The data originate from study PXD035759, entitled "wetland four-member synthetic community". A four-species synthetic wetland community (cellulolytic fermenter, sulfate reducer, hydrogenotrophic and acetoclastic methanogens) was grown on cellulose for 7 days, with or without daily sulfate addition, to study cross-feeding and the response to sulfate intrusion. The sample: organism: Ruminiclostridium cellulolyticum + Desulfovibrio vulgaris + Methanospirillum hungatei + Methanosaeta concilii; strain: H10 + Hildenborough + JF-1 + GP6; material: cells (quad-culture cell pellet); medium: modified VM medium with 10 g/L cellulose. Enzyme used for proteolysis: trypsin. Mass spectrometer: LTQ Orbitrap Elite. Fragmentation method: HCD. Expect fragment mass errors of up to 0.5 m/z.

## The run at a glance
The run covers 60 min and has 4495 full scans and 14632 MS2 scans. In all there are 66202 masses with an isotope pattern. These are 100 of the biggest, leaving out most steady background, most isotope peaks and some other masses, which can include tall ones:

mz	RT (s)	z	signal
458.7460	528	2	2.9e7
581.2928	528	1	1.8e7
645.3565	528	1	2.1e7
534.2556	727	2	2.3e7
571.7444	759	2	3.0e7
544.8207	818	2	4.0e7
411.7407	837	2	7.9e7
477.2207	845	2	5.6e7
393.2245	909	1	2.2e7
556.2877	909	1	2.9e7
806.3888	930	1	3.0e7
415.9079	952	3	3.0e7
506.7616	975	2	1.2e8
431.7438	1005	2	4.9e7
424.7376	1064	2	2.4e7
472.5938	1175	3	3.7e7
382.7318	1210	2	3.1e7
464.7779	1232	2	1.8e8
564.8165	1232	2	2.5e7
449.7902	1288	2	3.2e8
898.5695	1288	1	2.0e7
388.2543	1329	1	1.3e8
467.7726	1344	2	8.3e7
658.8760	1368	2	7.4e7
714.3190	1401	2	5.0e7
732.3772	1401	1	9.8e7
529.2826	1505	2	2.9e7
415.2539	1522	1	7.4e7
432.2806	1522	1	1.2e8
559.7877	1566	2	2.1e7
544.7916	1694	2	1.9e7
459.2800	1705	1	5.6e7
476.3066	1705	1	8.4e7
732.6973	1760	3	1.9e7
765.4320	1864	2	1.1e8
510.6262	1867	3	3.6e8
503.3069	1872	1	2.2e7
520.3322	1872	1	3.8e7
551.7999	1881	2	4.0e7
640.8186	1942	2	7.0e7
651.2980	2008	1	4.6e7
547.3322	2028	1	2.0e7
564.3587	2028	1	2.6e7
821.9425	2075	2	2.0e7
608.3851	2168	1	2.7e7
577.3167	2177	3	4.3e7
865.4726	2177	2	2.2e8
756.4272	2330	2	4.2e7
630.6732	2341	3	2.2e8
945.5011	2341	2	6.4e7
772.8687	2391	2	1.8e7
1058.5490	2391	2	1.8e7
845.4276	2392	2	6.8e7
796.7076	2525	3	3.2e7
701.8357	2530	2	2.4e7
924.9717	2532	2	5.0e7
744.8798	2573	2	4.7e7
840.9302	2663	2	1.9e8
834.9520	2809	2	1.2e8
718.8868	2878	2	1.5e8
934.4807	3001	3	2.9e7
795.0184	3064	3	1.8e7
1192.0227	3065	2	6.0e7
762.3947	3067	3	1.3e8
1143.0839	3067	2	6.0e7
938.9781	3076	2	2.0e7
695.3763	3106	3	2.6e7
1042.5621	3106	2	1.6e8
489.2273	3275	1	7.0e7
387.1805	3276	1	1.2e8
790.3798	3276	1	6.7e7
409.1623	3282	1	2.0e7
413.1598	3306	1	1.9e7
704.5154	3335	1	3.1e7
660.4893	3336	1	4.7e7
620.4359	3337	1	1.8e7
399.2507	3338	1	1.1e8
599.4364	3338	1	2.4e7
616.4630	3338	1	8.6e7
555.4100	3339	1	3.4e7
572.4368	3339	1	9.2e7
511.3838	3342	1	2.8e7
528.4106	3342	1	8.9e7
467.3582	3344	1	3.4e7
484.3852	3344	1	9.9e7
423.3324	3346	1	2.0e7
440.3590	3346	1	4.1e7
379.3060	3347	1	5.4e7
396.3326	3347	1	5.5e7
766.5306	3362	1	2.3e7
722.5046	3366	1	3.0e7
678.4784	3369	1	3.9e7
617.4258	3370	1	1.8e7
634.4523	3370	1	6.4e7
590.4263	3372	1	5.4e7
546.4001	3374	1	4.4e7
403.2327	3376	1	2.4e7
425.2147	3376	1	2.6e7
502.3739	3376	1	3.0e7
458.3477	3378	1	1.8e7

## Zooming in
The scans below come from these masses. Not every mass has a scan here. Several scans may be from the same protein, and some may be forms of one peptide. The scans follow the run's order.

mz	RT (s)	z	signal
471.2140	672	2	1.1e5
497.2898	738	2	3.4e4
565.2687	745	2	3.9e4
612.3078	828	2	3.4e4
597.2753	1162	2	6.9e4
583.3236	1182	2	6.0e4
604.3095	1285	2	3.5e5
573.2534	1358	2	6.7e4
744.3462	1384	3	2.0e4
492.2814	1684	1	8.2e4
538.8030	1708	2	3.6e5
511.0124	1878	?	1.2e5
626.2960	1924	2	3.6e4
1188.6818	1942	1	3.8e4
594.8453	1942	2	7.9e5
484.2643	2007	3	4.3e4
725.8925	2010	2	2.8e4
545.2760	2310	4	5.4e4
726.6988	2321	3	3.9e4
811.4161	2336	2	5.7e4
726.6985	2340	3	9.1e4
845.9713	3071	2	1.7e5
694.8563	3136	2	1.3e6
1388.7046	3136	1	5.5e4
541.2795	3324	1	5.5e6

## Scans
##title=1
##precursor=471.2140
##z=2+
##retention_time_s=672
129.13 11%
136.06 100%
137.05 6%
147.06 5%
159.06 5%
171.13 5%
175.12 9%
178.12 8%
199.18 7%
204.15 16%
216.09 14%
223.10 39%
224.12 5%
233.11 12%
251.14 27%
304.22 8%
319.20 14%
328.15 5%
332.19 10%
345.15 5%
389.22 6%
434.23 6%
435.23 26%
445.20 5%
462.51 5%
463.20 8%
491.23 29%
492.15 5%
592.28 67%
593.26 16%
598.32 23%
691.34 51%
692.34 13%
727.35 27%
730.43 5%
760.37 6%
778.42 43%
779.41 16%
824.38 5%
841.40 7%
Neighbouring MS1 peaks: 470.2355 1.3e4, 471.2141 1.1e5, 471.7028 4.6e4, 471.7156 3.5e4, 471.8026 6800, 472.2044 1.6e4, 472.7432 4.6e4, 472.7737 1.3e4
Peak labels: y1 +K = 147.06; y2 +G = 204.15; y3 +D = 319.20; y4 +D = 434.23; y5 +G = 491.23; y6 +T = 592.28; y7 +V = 691.34; y8 +S = 778.42; b2 +YS = 251.14; y1-H2O = 129.13; y8-H2O = 760.37; b2-H2O = 233.11; b3-H2O = 332.19; a2 = 223.10; y5 M+1 = 492.15; y6 M+1 = 593.26; y7 M+1 = 692.34; y8 M+1 = 779.41
Likeliest peptide: YSVTGDDGK (99%)

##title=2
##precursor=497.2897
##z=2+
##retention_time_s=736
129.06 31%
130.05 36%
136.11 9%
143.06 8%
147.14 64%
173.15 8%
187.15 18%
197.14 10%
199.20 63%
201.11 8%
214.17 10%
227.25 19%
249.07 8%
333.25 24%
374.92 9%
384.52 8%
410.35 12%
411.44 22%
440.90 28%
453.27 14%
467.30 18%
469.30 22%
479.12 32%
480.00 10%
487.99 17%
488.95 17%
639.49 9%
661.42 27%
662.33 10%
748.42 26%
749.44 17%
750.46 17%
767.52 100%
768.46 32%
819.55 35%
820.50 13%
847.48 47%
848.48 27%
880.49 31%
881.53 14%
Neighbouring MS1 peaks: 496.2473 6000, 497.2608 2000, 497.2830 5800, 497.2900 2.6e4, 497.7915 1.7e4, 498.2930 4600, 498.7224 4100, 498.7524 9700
Peak labels: y1 +K = 147.14; y3 +SV = 333.25; y6 +YRD = 767.52; y6²⁺ = 384.52; y7 +I = 880.49; y7²⁺ = 440.90; b2 +II = 227.25; b5 +YRD = 661.42; b6 +S = 748.42; b6²⁺ = 374.92; b7 +V = 847.48; y1-H2O = 129.06; a2 = 199.20; immonium Y = 136.11; b5 M+1 = 662.33; y6 M+1 = 768.46; b7 M+1 = 848.48; y7 M+1 = 881.53
Likeliest peptide: IIYRDSVK (99%)

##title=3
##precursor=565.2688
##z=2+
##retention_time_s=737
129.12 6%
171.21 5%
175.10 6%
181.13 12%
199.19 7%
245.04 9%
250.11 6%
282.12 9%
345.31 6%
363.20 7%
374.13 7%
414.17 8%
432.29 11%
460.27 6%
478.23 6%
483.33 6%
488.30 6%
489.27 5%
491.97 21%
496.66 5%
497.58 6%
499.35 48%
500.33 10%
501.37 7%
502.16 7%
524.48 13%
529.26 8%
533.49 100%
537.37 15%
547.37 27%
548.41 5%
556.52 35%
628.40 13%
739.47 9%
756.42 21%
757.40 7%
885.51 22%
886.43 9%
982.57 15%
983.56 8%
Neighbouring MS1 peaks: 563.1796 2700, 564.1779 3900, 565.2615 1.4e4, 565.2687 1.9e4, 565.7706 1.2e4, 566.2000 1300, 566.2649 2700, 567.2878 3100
Peak labels: y1 +R = 175.10; y4 +PNI = 499.35; y4²⁺ = 250.11; y5 +E = 628.40; y6 +Q = 756.42; y7 +E = 885.51; y8 +P = 982.57; y8²⁺ = 491.97; b2 +M[Oxidation]P = 245.04; b3 +E = 374.13; y6-NH3 = 739.47; precursor-H2O²⁺ = 556.52; y4 M+1 = 500.33; y6 M+1 = 757.40; y7 M+1 = 886.43; y8 M+1 = 983.56
Likeliest peptide: M[Oxidation]PEQEPNIR (99%)

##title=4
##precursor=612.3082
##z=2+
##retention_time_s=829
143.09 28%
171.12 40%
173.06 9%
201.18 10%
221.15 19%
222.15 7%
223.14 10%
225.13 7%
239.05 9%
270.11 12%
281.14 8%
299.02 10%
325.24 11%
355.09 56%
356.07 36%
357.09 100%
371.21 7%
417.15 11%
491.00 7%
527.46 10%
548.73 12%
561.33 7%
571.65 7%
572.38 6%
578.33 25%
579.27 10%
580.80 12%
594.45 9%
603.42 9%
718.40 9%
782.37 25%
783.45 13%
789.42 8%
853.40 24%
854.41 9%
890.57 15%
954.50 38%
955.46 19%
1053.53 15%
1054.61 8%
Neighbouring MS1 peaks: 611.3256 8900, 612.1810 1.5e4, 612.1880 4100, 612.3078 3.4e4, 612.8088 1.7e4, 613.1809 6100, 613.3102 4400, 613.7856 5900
Peak labels: y5 = 578.33; y7 +GM[Oxidation] = 782.37; y8 +A = 853.40; y9 +T = 954.50; y10 +V = 1053.53; y10²⁺ = 527.46; b2 +AV = 171.12; b3 +V = 270.11; b4 +T = 371.21; y5-NH3 = 561.33; a2 = 143.09; precursor-H2O²⁺ = 603.42; y5 M+1 = 579.27; y7 M+1 = 783.45; y8 M+1 = 854.41; y9 M+1 = 955.46; y10 M+1 = 1054.61
Likeliest peptide: AVVTAGM[Oxidation]PYGNK (90%)

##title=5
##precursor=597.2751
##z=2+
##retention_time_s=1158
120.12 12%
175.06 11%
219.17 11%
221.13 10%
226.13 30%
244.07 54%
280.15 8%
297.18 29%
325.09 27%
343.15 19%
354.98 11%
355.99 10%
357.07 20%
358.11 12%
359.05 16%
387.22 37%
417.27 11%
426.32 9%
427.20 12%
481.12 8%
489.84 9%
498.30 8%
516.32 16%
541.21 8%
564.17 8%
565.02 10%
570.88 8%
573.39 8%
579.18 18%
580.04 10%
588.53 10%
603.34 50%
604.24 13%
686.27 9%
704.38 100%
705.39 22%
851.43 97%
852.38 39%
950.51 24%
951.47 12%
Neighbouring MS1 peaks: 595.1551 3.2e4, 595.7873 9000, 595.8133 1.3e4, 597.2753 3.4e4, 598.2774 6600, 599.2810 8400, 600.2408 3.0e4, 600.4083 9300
Peak labels: y1 +R = 175.06; y3 +PD = 387.22; y4 +E = 516.32; y5 +S = 603.34; y6 +T = 704.38; y7 +F = 851.43; y7²⁺ = 426.32; y8 +V = 950.51; b2 +EN = 244.07; b3 +V = 343.15; y4-H2O = 498.30; b2-H2O = 226.13; b3-H2O = 325.09; b5-H2O = 573.39; precursor-H2O²⁺ = 588.53; immonium F = 120.12; y5 M+1 = 604.24; y6 M+1 = 705.39; y7 M+1 = 852.38; y8 M+1 = 951.47
Likeliest peptide: ENVFTSEPDR (99%)

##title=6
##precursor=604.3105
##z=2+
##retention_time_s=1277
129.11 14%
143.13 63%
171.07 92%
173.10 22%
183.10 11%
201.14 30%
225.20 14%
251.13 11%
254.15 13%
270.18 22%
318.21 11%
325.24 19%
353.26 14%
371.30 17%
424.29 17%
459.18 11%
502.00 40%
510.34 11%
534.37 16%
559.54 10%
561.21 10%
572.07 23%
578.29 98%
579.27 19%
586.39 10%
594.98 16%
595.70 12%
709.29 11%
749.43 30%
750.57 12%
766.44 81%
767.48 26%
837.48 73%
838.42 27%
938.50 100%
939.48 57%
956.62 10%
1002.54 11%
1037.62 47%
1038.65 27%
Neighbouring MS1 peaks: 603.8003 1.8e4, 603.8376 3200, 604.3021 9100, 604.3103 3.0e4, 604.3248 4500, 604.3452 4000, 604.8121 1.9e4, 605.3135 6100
Compared with scan 4, this peptide measures about 16.00 Da lighter. The peaks in common include that scan's b2, b3, b4 and y5. Shifted by that mass: that scan's y7 to 766.44, y8 to 837.48, y9 to 938.50, y10 to 1037.62.
Peak labels: y3 +GNK = 318.21; y5 +PY = 578.29; y6 +M = 709.29; y7 +G = 766.44; y8 +A = 837.48; y9 +T = 938.50; y10 +V = 1037.62; b2 +AV = 171.07; b3 +V = 270.18; b4 +T = 371.30; y1-H2O = 129.11; y7-NH3 = 749.43; y10-H2O²⁺ = 510.34; b4-H2O = 353.26; b5-H2O = 424.29; a2 = 143.13; precursor-H2O²⁺ = 595.70; y5 M+1 = 579.27; y7-NH3 M+1 = 750.57; y7 M+1 = 767.48; y8 M+1 = 838.42; y9 M+1 = 939.48; y10 M+1 = 1038.65
Likeliest peptide: AVVTAGMPYGNK (99%)

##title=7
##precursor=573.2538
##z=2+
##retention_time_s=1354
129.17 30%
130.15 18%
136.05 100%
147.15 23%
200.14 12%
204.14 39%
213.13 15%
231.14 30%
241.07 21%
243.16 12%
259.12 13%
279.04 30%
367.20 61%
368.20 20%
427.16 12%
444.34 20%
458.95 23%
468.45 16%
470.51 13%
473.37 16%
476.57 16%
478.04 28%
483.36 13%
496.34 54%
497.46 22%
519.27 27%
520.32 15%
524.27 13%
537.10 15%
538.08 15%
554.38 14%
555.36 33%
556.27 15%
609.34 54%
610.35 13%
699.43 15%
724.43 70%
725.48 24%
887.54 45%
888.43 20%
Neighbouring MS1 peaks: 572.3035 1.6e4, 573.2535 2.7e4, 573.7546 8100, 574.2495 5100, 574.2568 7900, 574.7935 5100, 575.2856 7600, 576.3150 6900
Peak labels: y1 +K = 147.15; y2 +G = 204.14; y3 +Y = 367.20; y4 +E = 496.34; y5 +L = 609.34; y6 +D = 724.43; y7 +Y = 887.54; y7²⁺ = 444.34; b2 +EE = 259.12; b4 +YD = 537.10; y1-H2O = 129.17; b2-H2O = 241.07; b4-H2O = 519.27; a2 = 231.14; immonium Y = 136.05; y3 M+1 = 368.20; y4 M+1 = 497.46; y5 M+1 = 610.35; y6 M+1 = 725.48; y7 M+1 = 888.43
Likeliest peptide: EEYDLEYGK (99%)

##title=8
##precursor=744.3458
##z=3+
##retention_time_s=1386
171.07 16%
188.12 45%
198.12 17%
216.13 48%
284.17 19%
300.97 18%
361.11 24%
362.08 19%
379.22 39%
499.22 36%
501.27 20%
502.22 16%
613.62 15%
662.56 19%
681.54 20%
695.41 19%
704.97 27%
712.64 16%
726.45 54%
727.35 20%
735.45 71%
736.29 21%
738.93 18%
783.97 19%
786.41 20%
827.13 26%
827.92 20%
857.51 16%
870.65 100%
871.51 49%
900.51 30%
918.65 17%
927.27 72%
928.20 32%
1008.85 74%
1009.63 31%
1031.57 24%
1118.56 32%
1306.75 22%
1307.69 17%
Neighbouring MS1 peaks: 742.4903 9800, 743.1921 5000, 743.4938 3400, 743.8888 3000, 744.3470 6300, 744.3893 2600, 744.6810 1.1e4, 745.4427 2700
Peak labels: y2 +HK = 284.17; y4 +SQ = 499.22; y7 +SSI = 786.41; y8 +N = 900.51; y9 +M = 1031.57; y10 +S = 1118.56; y12 +ST = 1306.75; y16²⁺ = 827.13; y17²⁺ +S = 870.65; y18²⁺ +L = 927.27; y19²⁺ +Y = 1008.85; b2 +NT = 216.13; b3 +Y = 379.22; y13-H2O²⁺ = 695.41; b2-H2O = 198.12; b3-H2O = 361.11; a2 = 188.12; y12 M+1 = 1307.69
Likeliest peptide: NTYLSSASTSTSMNSSISQHK (99%)

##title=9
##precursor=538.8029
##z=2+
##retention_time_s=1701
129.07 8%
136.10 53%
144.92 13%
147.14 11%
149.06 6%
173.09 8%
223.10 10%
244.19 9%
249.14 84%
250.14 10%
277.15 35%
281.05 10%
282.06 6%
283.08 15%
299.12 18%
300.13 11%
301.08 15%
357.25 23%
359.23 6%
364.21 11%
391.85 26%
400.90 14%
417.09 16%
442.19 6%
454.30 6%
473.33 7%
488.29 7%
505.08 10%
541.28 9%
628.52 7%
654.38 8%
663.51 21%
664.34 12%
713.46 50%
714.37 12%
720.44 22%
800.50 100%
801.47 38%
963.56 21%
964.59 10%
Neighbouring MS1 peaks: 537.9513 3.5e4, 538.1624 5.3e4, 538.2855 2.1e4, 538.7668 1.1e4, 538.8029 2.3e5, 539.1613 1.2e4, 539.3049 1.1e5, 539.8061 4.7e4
Peak labels: y1 +K = 147.14; y3 +VL = 359.23; y4 +E = 488.29; y6 +PQ = 713.46; y6²⁺ = 357.25; y7 +S = 800.50; y7²⁺ = 400.90; y8 +Y = 963.56; b2 +LY = 277.15; b3 +S = 364.21; y1-H2O = 129.07; y7-H2O²⁺ = 391.85; y8-H2O²⁺ = 473.33; a2 = 249.14; immonium Y = 136.10; y6 M+1 = 714.37; y7 M+1 = 801.47; y8 M+1 = 964.59
Likeliest peptide: LYSPQEVLK (99%)

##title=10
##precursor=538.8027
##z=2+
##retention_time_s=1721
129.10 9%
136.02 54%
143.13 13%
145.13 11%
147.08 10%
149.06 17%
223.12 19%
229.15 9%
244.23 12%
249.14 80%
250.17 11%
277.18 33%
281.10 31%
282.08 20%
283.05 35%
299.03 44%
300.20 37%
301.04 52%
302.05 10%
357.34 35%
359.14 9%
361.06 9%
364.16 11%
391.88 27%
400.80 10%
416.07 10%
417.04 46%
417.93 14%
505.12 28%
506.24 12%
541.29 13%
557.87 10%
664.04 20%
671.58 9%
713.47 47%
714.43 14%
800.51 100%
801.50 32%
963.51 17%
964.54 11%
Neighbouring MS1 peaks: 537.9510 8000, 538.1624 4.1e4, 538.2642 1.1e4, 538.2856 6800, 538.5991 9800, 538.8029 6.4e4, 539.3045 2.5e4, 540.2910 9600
Same precursor as scan 9 and at about the same time. Recurring here: scan 9's b3, y1, y3, y6, y6²⁺, y7, y7²⁺ and y8.
Peak labels: y1 +K = 147.08; y3 +VL = 359.14; y6 +PQE = 713.47; y6²⁺ = 357.34; y7 +S = 800.51; y7²⁺ = 400.80; y8 +Y = 963.51; b2 +LY = 277.18; b3 +S = 364.16; y1-H2O = 129.10; y7-H2O²⁺ = 391.88; a2 = 249.14; immonium Y = 136.02; y6 M+1 = 714.43; y7 M+1 = 801.50; y8 M+1 = 964.54
Likeliest peptide: LYSPQEVLK (98%)

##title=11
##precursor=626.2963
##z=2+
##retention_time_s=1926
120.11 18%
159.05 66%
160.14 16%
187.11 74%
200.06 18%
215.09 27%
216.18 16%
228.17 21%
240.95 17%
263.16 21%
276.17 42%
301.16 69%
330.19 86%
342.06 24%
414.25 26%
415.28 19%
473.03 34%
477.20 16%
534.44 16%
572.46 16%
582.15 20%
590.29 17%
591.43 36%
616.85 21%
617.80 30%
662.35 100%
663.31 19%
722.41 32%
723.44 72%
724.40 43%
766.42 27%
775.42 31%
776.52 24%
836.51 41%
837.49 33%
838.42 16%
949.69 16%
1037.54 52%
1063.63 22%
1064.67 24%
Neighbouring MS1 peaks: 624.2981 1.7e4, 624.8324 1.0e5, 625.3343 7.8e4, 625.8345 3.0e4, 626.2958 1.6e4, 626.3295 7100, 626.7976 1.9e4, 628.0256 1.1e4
Peak labels: y2 +TR = 276.17; y5 +AED = 591.43; y6 +A = 662.35; y7 +I = 775.42; y9 +DF = 1037.54; b2 +DV = 215.09; b3 +D = 330.19; b4 +F = 477.20; b5 +I = 590.29; a2 = 187.11; immonium F = 120.11; y6 M+1 = 663.31
Likeliest peptide: DVDFIAAEDTR (99%)

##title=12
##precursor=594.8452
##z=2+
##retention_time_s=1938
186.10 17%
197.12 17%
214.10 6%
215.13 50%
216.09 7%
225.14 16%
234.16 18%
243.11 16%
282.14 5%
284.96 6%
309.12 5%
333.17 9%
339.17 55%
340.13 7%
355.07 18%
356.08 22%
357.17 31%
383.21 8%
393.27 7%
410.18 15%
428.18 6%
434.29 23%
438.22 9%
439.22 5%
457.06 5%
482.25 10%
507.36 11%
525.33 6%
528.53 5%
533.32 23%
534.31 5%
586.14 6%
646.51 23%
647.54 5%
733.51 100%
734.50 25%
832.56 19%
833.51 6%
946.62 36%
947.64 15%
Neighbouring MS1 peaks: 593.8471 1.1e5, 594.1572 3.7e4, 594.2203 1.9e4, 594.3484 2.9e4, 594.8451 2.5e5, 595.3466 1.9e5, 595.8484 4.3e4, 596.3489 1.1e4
Peak labels: y2 +SK = 234.16; y3 +V = 333.17; y4 +T = 434.29; y5 +V = 533.32; y6 +I = 646.51; y7 +S = 733.51; y8 +V = 832.56; y9 +N = 946.62; b2 +EL = 243.11; b3 +N = 357.17; b2-H2O = 225.14; b3-H2O = 339.17; b4-H2O = 438.22; b5-H2O = 525.33; a2 = 215.13; a4 = 428.18; y5 M+1 = 534.31; y6 M+1 = 647.54; y7 M+1 = 734.50; y8 M+1 = 833.51; y9 M+1 = 947.64
Likeliest peptide: ELNVSIVTVSK (99%)

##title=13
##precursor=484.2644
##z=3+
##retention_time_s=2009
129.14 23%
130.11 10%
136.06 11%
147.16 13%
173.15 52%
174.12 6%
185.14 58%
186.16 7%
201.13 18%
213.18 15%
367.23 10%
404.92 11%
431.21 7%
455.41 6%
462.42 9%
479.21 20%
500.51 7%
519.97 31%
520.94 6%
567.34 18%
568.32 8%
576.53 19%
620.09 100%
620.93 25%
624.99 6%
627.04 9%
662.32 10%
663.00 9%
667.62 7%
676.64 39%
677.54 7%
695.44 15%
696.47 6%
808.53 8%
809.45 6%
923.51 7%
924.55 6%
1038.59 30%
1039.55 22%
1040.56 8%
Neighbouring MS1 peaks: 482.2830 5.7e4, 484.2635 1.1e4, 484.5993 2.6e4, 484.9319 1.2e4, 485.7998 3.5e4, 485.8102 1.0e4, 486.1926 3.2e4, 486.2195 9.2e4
Peak labels: y1 +K = 147.16; y3 +GY = 367.23; y5 +AE = 567.34; y6 +K = 695.44; y7 +L = 808.53; y7²⁺ = 404.92; y8 +D = 923.51; y8²⁺ = 462.42; y9 +D = 1038.59; y9²⁺ = 519.97; y10²⁺ +I = 576.53; y11²⁺ +S = 620.09; y12²⁺ +L = 676.64; b2 +VL = 213.18; y1-H2O = 129.14; y4-NH3 = 479.21; y12-H2O²⁺ = 667.62; a2 = 185.14; immonium Y = 136.06; y5 M+1 = 568.32; y6 M+1 = 696.47; y9 M+1 = 1039.55
Likeliest peptide: VLSIDDLKAEGYK (99%)

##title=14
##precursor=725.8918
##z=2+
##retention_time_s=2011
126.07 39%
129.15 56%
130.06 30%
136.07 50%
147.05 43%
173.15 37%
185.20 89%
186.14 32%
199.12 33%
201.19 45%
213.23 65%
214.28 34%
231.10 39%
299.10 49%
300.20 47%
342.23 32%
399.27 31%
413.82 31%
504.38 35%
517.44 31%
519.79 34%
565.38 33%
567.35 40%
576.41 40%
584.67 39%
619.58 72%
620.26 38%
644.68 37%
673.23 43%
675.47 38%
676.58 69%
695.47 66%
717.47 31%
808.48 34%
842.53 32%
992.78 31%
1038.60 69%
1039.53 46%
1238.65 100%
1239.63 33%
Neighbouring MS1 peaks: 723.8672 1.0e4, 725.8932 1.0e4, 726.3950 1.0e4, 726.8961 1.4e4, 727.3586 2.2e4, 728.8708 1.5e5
The same neutral mass as scan 13, in a different charge state and at about the same time. Shared peaks include that scan's y1, y5, y6, y7, y9, y9²⁺, y10²⁺ and y12²⁺.
Peak labels: y1 +K = 147.05; y5 = 567.35; y6 +K = 695.47; y7 +L = 808.48; y9 +DD = 1038.60; y9²⁺ = 519.79; y10²⁺ +I = 576.41; y11 +S = 1238.65; y12²⁺ +L = 676.58; b2 +VL = 213.23; y1-H2O = 129.15; a2 = 185.20; immonium Y = 136.07; y9 M+1 = 1039.53; y11 M+1 = 1239.63
Likeliest peptide: VLSIDDLKAEGYK (99%)

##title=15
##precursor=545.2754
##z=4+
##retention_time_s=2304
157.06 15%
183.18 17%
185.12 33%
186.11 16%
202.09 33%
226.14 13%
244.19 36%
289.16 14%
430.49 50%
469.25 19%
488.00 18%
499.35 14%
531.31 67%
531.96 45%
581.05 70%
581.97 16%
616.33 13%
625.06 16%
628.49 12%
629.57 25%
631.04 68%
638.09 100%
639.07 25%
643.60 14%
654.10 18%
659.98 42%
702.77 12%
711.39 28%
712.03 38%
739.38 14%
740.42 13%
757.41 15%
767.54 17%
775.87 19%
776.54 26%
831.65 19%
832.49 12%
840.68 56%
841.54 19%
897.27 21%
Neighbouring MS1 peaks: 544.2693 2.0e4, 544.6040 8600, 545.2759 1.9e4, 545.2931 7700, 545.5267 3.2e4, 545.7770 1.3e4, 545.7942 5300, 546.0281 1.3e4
Peak labels: y2 +PK = 244.19; y5 +PKF = 616.33; y7²⁺ +SR = 430.49; y8²⁺ +D = 488.00; y9²⁺ +S = 531.31; y10²⁺ +V = 581.05; y11²⁺ +N = 638.09; y12²⁺ +F = 711.39; y13²⁺ +E = 775.87; y14²⁺ +E = 840.68; y15²⁺ +I = 897.27; y16³⁺ +P = 631.04; b2 +SN = 202.09; b3 +S = 289.16; b5 +PI = 499.35; b6 +E = 628.49; b7 +E = 757.41; y2-H2O = 226.14; y14-H2O²⁺ = 831.65; b7-H2O = 739.38; y17³⁺ or b12²⁺ = 659.98
Likeliest peptide: SNSPIEEFNVSDSRPKFPK (99%)

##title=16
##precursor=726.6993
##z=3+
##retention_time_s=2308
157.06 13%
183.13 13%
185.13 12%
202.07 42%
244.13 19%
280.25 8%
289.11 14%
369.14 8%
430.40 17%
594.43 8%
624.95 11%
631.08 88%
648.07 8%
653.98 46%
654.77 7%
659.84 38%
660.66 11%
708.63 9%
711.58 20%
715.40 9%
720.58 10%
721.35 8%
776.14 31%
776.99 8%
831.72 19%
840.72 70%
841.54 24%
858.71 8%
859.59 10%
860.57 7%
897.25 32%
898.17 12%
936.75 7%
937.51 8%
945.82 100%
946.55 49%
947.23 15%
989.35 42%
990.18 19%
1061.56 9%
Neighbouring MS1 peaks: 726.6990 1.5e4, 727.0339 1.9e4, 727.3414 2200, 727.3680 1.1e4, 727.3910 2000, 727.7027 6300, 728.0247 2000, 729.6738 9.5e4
The same neutral mass as scan 15, at another charge and at about the same time. The peaks in common include that scan's b3, y2, y7²⁺, y12²⁺, y13²⁺, y14²⁺, y15²⁺ and y16³⁺.
Peak labels: y2 +PK = 244.13; y7 = 859.59; y7²⁺ = 430.40; y9 +SD = 1061.56; y12²⁺ +FNV = 711.58; y13²⁺ +E = 776.14; y14²⁺ +E = 840.72; y15²⁺ +I = 897.25; y16²⁺ +P = 945.82; y16³⁺ = 631.08; y17²⁺ +S = 989.35; y17³⁺ = 659.84; b2 +SN = 202.07; b3 +S = 289.11; y16-H2O²⁺ = 936.75; b2-NH3 = 185.13; b4-NH3 = 369.14; y7 M+1 = 860.57
Likeliest peptide: SNSPIEEFNVSDSRPKFPK (99%)

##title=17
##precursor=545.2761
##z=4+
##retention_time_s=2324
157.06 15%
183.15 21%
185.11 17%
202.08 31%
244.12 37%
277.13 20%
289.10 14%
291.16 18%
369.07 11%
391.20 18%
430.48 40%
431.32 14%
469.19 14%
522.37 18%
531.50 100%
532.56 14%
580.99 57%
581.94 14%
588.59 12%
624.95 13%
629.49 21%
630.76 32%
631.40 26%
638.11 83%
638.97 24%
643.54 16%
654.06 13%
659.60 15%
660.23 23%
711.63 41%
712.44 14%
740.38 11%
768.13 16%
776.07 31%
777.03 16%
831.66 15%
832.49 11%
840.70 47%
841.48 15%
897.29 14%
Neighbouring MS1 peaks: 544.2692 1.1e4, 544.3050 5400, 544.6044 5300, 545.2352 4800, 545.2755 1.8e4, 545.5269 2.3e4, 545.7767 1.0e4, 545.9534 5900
Same neutral mass as scan 16, at another charge and at about the same time. Recurring here: scan 16's b3, y2, y7²⁺, y12²⁺, y13²⁺, y14²⁺, y15²⁺ and y16³⁺.
Peak labels: y2 +PK = 244.12; y3 +F = 391.20; y7²⁺ = 430.48; y9²⁺ +SD = 531.50; y10²⁺ +V = 580.99; y11²⁺ +N = 638.11; y12²⁺ +F = 711.63; y13²⁺ +E = 776.07; y14²⁺ +E = 840.70; y15²⁺ +I = 897.29; y16³⁺ +P = 630.76; b2 +SN = 202.08; b3 +S = 289.10; b12²⁺ = 660.23; y9-H2O²⁺ = 522.37; b2-NH3 = 185.11; b4-NH3 = 369.07
Likeliest peptide: SNSPIEEFNVSDSRPKFPK (99%)

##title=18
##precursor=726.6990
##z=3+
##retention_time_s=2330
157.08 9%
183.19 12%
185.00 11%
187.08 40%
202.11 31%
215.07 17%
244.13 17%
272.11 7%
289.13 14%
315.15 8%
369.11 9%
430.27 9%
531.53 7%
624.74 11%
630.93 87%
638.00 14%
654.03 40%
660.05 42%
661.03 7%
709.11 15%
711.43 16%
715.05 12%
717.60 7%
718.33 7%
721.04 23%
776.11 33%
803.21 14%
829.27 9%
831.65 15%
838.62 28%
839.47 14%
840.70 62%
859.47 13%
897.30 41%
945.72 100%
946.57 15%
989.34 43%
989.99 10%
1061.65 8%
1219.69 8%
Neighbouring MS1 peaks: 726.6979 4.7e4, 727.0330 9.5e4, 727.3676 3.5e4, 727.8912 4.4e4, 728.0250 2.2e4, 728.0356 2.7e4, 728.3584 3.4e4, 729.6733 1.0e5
Same neutral mass as scan 17, in a different charge state and at about the same time. The peaks in common include scan 17's y7²⁺, y9²⁺, y11²⁺, y12²⁺, y13²⁺, y14²⁺, y15²⁺ and y16³⁺.
Peak labels: y2 +PK = 244.13; y7 = 859.47; y7²⁺ = 430.27; y9 +SD = 1061.65; y9²⁺ = 531.53; y11²⁺ +NV = 638.00; y12²⁺ +F = 711.43; y13²⁺ +E = 776.11; y14²⁺ +E = 840.70; y15²⁺ +I = 897.30; y16²⁺ +P = 945.72; y16³⁺ = 630.93; y17²⁺ +S = 989.34; b2 +SN = 202.11; b3 +S = 289.13; y14-H2O²⁺ = 831.65; b2-NH3 = 185.00; b3-NH3 = 272.11; b4-NH3 = 369.11; y17³⁺ or b12²⁺ = 660.05; precursor-H2O³⁺ = 721.04
Likeliest peptide: SNSPIEEFNVSDSRPKFPK (99%)

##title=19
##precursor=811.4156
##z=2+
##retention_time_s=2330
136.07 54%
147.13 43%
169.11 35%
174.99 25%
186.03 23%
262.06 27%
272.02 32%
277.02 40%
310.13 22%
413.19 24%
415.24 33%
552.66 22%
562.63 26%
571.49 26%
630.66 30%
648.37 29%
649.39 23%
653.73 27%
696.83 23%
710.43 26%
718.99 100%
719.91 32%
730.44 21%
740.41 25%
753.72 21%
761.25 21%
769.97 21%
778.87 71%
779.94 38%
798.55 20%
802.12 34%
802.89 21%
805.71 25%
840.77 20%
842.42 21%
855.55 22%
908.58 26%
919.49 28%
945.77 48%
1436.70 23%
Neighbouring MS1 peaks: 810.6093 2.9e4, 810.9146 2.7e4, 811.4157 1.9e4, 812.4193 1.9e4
Peak labels: y1 +K = 147.13; y2 +D = 262.06; y6 = 648.37; y7 +I = 761.25; y8 +F = 908.58; y13 = 1436.70; y13²⁺ = 718.99; b2 +GK = 186.03; b2-NH3 = 169.11; precursor-H2O²⁺ = 802.12
Likeliest peptide: GKPTNSEFIAMIADK (99%)

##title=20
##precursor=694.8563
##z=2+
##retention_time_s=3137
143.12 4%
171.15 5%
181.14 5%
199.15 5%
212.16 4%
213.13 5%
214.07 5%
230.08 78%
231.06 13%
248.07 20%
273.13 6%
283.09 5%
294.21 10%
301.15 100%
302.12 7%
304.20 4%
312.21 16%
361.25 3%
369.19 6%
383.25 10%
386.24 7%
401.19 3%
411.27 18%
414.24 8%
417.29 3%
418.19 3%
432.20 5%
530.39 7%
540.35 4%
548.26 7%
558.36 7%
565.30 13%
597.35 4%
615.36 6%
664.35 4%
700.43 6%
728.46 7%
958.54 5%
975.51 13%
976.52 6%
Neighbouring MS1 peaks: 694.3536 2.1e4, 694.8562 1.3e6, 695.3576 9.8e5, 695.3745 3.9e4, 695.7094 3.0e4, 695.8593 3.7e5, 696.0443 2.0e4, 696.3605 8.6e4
Peak labels: y2 +ND = 248.07; y3 +L = 361.25; y4 +G = 418.19; y5 +F = 565.30; y6 +V = 664.35; y9 +PTL = 975.51; b2 +DN = 230.08; b3 +A = 301.15; b4 +I = 414.24; y4-NH3 = 401.19; y5-NH3 = 548.26; y9-NH3 = 958.54; b2-H2O = 212.16; b2-NH3 = 213.13; b3-H2O = 283.09; a3 = 273.13; a4 = 386.24; y9 M+1 = 976.52
Likeliest peptide: DNAIPTLVFGLND (99%)

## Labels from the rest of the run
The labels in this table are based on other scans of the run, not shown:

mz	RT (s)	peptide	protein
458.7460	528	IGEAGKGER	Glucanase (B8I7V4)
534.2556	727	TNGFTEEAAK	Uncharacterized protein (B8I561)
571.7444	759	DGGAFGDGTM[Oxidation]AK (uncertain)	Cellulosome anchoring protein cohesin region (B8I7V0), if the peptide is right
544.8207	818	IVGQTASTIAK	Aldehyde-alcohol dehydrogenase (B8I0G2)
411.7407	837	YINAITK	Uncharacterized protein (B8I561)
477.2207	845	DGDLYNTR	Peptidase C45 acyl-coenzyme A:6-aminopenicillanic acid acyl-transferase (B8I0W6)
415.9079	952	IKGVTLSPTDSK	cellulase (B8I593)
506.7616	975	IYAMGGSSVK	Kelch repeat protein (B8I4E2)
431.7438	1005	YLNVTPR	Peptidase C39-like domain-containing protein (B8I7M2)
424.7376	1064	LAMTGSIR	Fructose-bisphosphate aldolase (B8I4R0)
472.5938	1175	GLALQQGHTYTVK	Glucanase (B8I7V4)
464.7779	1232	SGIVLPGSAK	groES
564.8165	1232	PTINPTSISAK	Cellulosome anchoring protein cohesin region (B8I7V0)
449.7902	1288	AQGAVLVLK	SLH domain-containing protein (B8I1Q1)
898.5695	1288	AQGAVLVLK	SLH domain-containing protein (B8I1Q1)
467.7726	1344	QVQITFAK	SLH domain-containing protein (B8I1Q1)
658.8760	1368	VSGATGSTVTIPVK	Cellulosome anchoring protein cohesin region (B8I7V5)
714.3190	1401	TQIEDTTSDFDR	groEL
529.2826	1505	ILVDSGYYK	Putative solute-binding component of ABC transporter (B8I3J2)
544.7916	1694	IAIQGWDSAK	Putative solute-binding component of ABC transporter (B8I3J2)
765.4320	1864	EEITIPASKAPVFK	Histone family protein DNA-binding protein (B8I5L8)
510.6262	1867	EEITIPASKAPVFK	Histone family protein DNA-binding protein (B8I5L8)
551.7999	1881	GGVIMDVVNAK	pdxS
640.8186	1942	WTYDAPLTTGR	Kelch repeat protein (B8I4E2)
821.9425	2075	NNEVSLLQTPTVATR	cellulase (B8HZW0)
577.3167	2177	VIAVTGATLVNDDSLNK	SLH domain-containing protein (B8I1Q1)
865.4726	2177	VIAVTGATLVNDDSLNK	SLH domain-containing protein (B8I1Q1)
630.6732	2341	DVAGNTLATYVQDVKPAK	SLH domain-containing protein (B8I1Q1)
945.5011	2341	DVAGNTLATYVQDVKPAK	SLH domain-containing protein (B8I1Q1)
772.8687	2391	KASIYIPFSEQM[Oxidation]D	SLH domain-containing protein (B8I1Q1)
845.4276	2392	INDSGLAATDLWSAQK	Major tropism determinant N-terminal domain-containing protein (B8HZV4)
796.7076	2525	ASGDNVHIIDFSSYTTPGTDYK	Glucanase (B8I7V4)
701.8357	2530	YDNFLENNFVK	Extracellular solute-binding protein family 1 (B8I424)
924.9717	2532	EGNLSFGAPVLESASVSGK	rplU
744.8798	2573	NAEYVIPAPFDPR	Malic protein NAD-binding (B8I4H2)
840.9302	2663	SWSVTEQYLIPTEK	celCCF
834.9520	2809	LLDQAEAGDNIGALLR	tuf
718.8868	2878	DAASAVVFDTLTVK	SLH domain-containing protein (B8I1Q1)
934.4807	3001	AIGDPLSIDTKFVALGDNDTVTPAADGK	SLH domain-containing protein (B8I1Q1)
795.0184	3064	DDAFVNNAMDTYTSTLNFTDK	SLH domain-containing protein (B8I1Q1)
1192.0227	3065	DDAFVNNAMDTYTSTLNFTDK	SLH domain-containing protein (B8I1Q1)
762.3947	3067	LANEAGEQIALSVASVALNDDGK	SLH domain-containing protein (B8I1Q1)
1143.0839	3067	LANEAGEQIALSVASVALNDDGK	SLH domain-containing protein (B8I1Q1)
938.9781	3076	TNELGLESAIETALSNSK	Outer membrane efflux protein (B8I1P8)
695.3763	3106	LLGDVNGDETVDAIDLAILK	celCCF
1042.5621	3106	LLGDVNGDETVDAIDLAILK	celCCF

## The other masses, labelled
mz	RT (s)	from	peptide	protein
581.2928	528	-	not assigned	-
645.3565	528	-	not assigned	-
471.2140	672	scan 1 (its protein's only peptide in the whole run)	YSVTGDDGK	Extracellular solute-binding protein family 1 (B8I9B8) (rests on one peptide)
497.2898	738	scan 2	IIYRDSVK	Transcriptional regulator, LacI family (B8I8W1)
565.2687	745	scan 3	M[Oxidation]PEQEPNIR	Glutamate synthase (NADPH), homotetrameric (B8I6A8)
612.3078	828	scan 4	AVVTAGM[Oxidation]PYGNK	tRNA synthetase class I (M) (B8I512)
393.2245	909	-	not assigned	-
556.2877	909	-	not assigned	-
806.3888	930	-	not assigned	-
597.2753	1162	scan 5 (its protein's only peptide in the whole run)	ENVFTSEPDR	glcD (rests on one peptide)
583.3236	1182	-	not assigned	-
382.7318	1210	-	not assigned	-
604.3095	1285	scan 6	AVVTAGMPYGNK	tRNA synthetase class I (M) (B8I512)
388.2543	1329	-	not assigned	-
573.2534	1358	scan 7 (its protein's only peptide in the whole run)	EEYDLEYGK	apt (rests on one peptide)
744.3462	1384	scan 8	NTYLSSASTSTSMNSSISQHK	Stage 0 sporulation protein A homolog (B8I399)
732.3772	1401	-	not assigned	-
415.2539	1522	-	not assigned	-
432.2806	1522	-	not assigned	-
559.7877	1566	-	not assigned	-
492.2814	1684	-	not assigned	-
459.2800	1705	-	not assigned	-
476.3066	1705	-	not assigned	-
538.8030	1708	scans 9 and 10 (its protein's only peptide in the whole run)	LYSPQEVLK	Pyruvate formate-lyase-activating enzyme (B8I6R7) (rests on one peptide)
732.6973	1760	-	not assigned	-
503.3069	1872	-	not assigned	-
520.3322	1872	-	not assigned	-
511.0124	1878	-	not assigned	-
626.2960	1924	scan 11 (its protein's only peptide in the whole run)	DVDFIAAEDTR	rsmI (rests on one peptide)
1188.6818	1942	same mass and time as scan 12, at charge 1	ELNVSIVTVSK	Transcriptional regulator, LacI family (B8I8W1)
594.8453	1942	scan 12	ELNVSIVTVSK	Transcriptional regulator, LacI family (B8I8W1)
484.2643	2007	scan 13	VLSIDDLKAEGYK	Glutamate synthase (NADPH), homotetrameric (B8I6A8)
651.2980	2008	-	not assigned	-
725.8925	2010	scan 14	VLSIDDLKAEGYK	Glutamate synthase (NADPH), homotetrameric (B8I6A8)
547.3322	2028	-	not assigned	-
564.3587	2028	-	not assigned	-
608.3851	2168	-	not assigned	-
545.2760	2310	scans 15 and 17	SNSPIEEFNVSDSRPKFPK	tRNA synthetase class I (M) (B8I512)
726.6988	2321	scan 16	SNSPIEEFNVSDSRPKFPK	tRNA synthetase class I (M) (B8I512)
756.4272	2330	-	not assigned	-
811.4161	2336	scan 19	GKPTNSEFIAMIADK	Stage 0 sporulation protein A homolog (B8I399)
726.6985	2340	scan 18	SNSPIEEFNVSDSRPKFPK	tRNA synthetase class I (M) (B8I512)
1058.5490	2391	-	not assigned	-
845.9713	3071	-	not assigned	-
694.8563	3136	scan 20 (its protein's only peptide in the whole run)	DNAIPTLVFGLND	pyrH (rests on one peptide)
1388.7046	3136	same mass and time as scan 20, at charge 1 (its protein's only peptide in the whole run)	DNAIPTLVFGLND	pyrH (rests on one peptide)
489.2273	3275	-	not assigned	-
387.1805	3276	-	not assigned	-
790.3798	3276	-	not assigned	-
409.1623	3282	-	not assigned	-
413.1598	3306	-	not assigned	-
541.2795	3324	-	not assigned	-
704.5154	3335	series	likely an ethoxylated polymer, in a series with steps of C2H4O	-
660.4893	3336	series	likely an ethoxylated polymer, in a series with steps of C2H4O	-
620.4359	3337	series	likely an ethoxylated polymer, in a series with steps of C2H4O	-
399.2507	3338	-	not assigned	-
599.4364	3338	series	likely an ethoxylated polymer, in a series with steps of C2H4O	-
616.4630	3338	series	likely an ethoxylated polymer, in a series with steps of C2H4O	-
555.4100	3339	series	likely an ethoxylated polymer, in a series with steps of C2H4O	-
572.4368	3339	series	likely an ethoxylated polymer, in a series with steps of C2H4O	-
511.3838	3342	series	likely an ethoxylated polymer, in a series with steps of C2H4O	-
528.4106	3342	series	likely an ethoxylated polymer, in a series with steps of C2H4O	-
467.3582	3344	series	likely an ethoxylated polymer, in a series with steps of C2H4O	-
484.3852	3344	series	likely an ethoxylated polymer, in a series with steps of C2H4O	-
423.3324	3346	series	likely an ethoxylated polymer, in a series with steps of C2H4O	-
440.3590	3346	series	likely an ethoxylated polymer, in a series with steps of C2H4O	-
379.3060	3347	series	likely an ethoxylated polymer, in a series with steps of C2H4O	-
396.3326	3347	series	likely an ethoxylated polymer, in a series with steps of C2H4O	-
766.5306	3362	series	likely an ethoxylated polymer, in a series with steps of C2H4O	-
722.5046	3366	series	likely an ethoxylated polymer, in a series with steps of C2H4O	-
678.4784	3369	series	likely an ethoxylated polymer, in a series with steps of C2H4O	-
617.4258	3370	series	likely an ethoxylated polymer, in a series with steps of C2H4O	-
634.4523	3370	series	likely an ethoxylated polymer, in a series with steps of C2H4O	-
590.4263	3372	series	likely an ethoxylated polymer, in a series with steps of C2H4O	-
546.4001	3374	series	likely an ethoxylated polymer, in a series with steps of C2H4O	-
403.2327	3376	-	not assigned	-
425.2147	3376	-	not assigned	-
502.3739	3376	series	likely an ethoxylated polymer, in a series with steps of C2H4O	-
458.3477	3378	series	likely an ethoxylated polymer, in a series with steps of C2H4O	-

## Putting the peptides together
- Scans 2 and 12: 2 peptides of Transcriptional regulator, LacI family (Ccel_2999, B8I8W1). These scans cover residues 13-23 and 325-332 of its 336 residues.
- Scans 3, 13 and 14: 2 peptides of Glutamate synthase (NADPH), homotetrameric (Ccel_2545, B8I6A8). These scans cover residues 11-19 and 216-228 of its 464 residues.
- Scans 4, 6, 15, 16, 17 and 18: 2 peptides of tRNA synthetase class I (M) (Ccel_0205, B8I512). These scans cover residues 8-26 and 28-39 of its 678 residues.
- Scans 8 and 19: 2 peptides of Stage 0 sporulation protein A homolog (Ccel_1894, B8I399). These scans cover residues 127-147 and 259-273 of its 281 residues.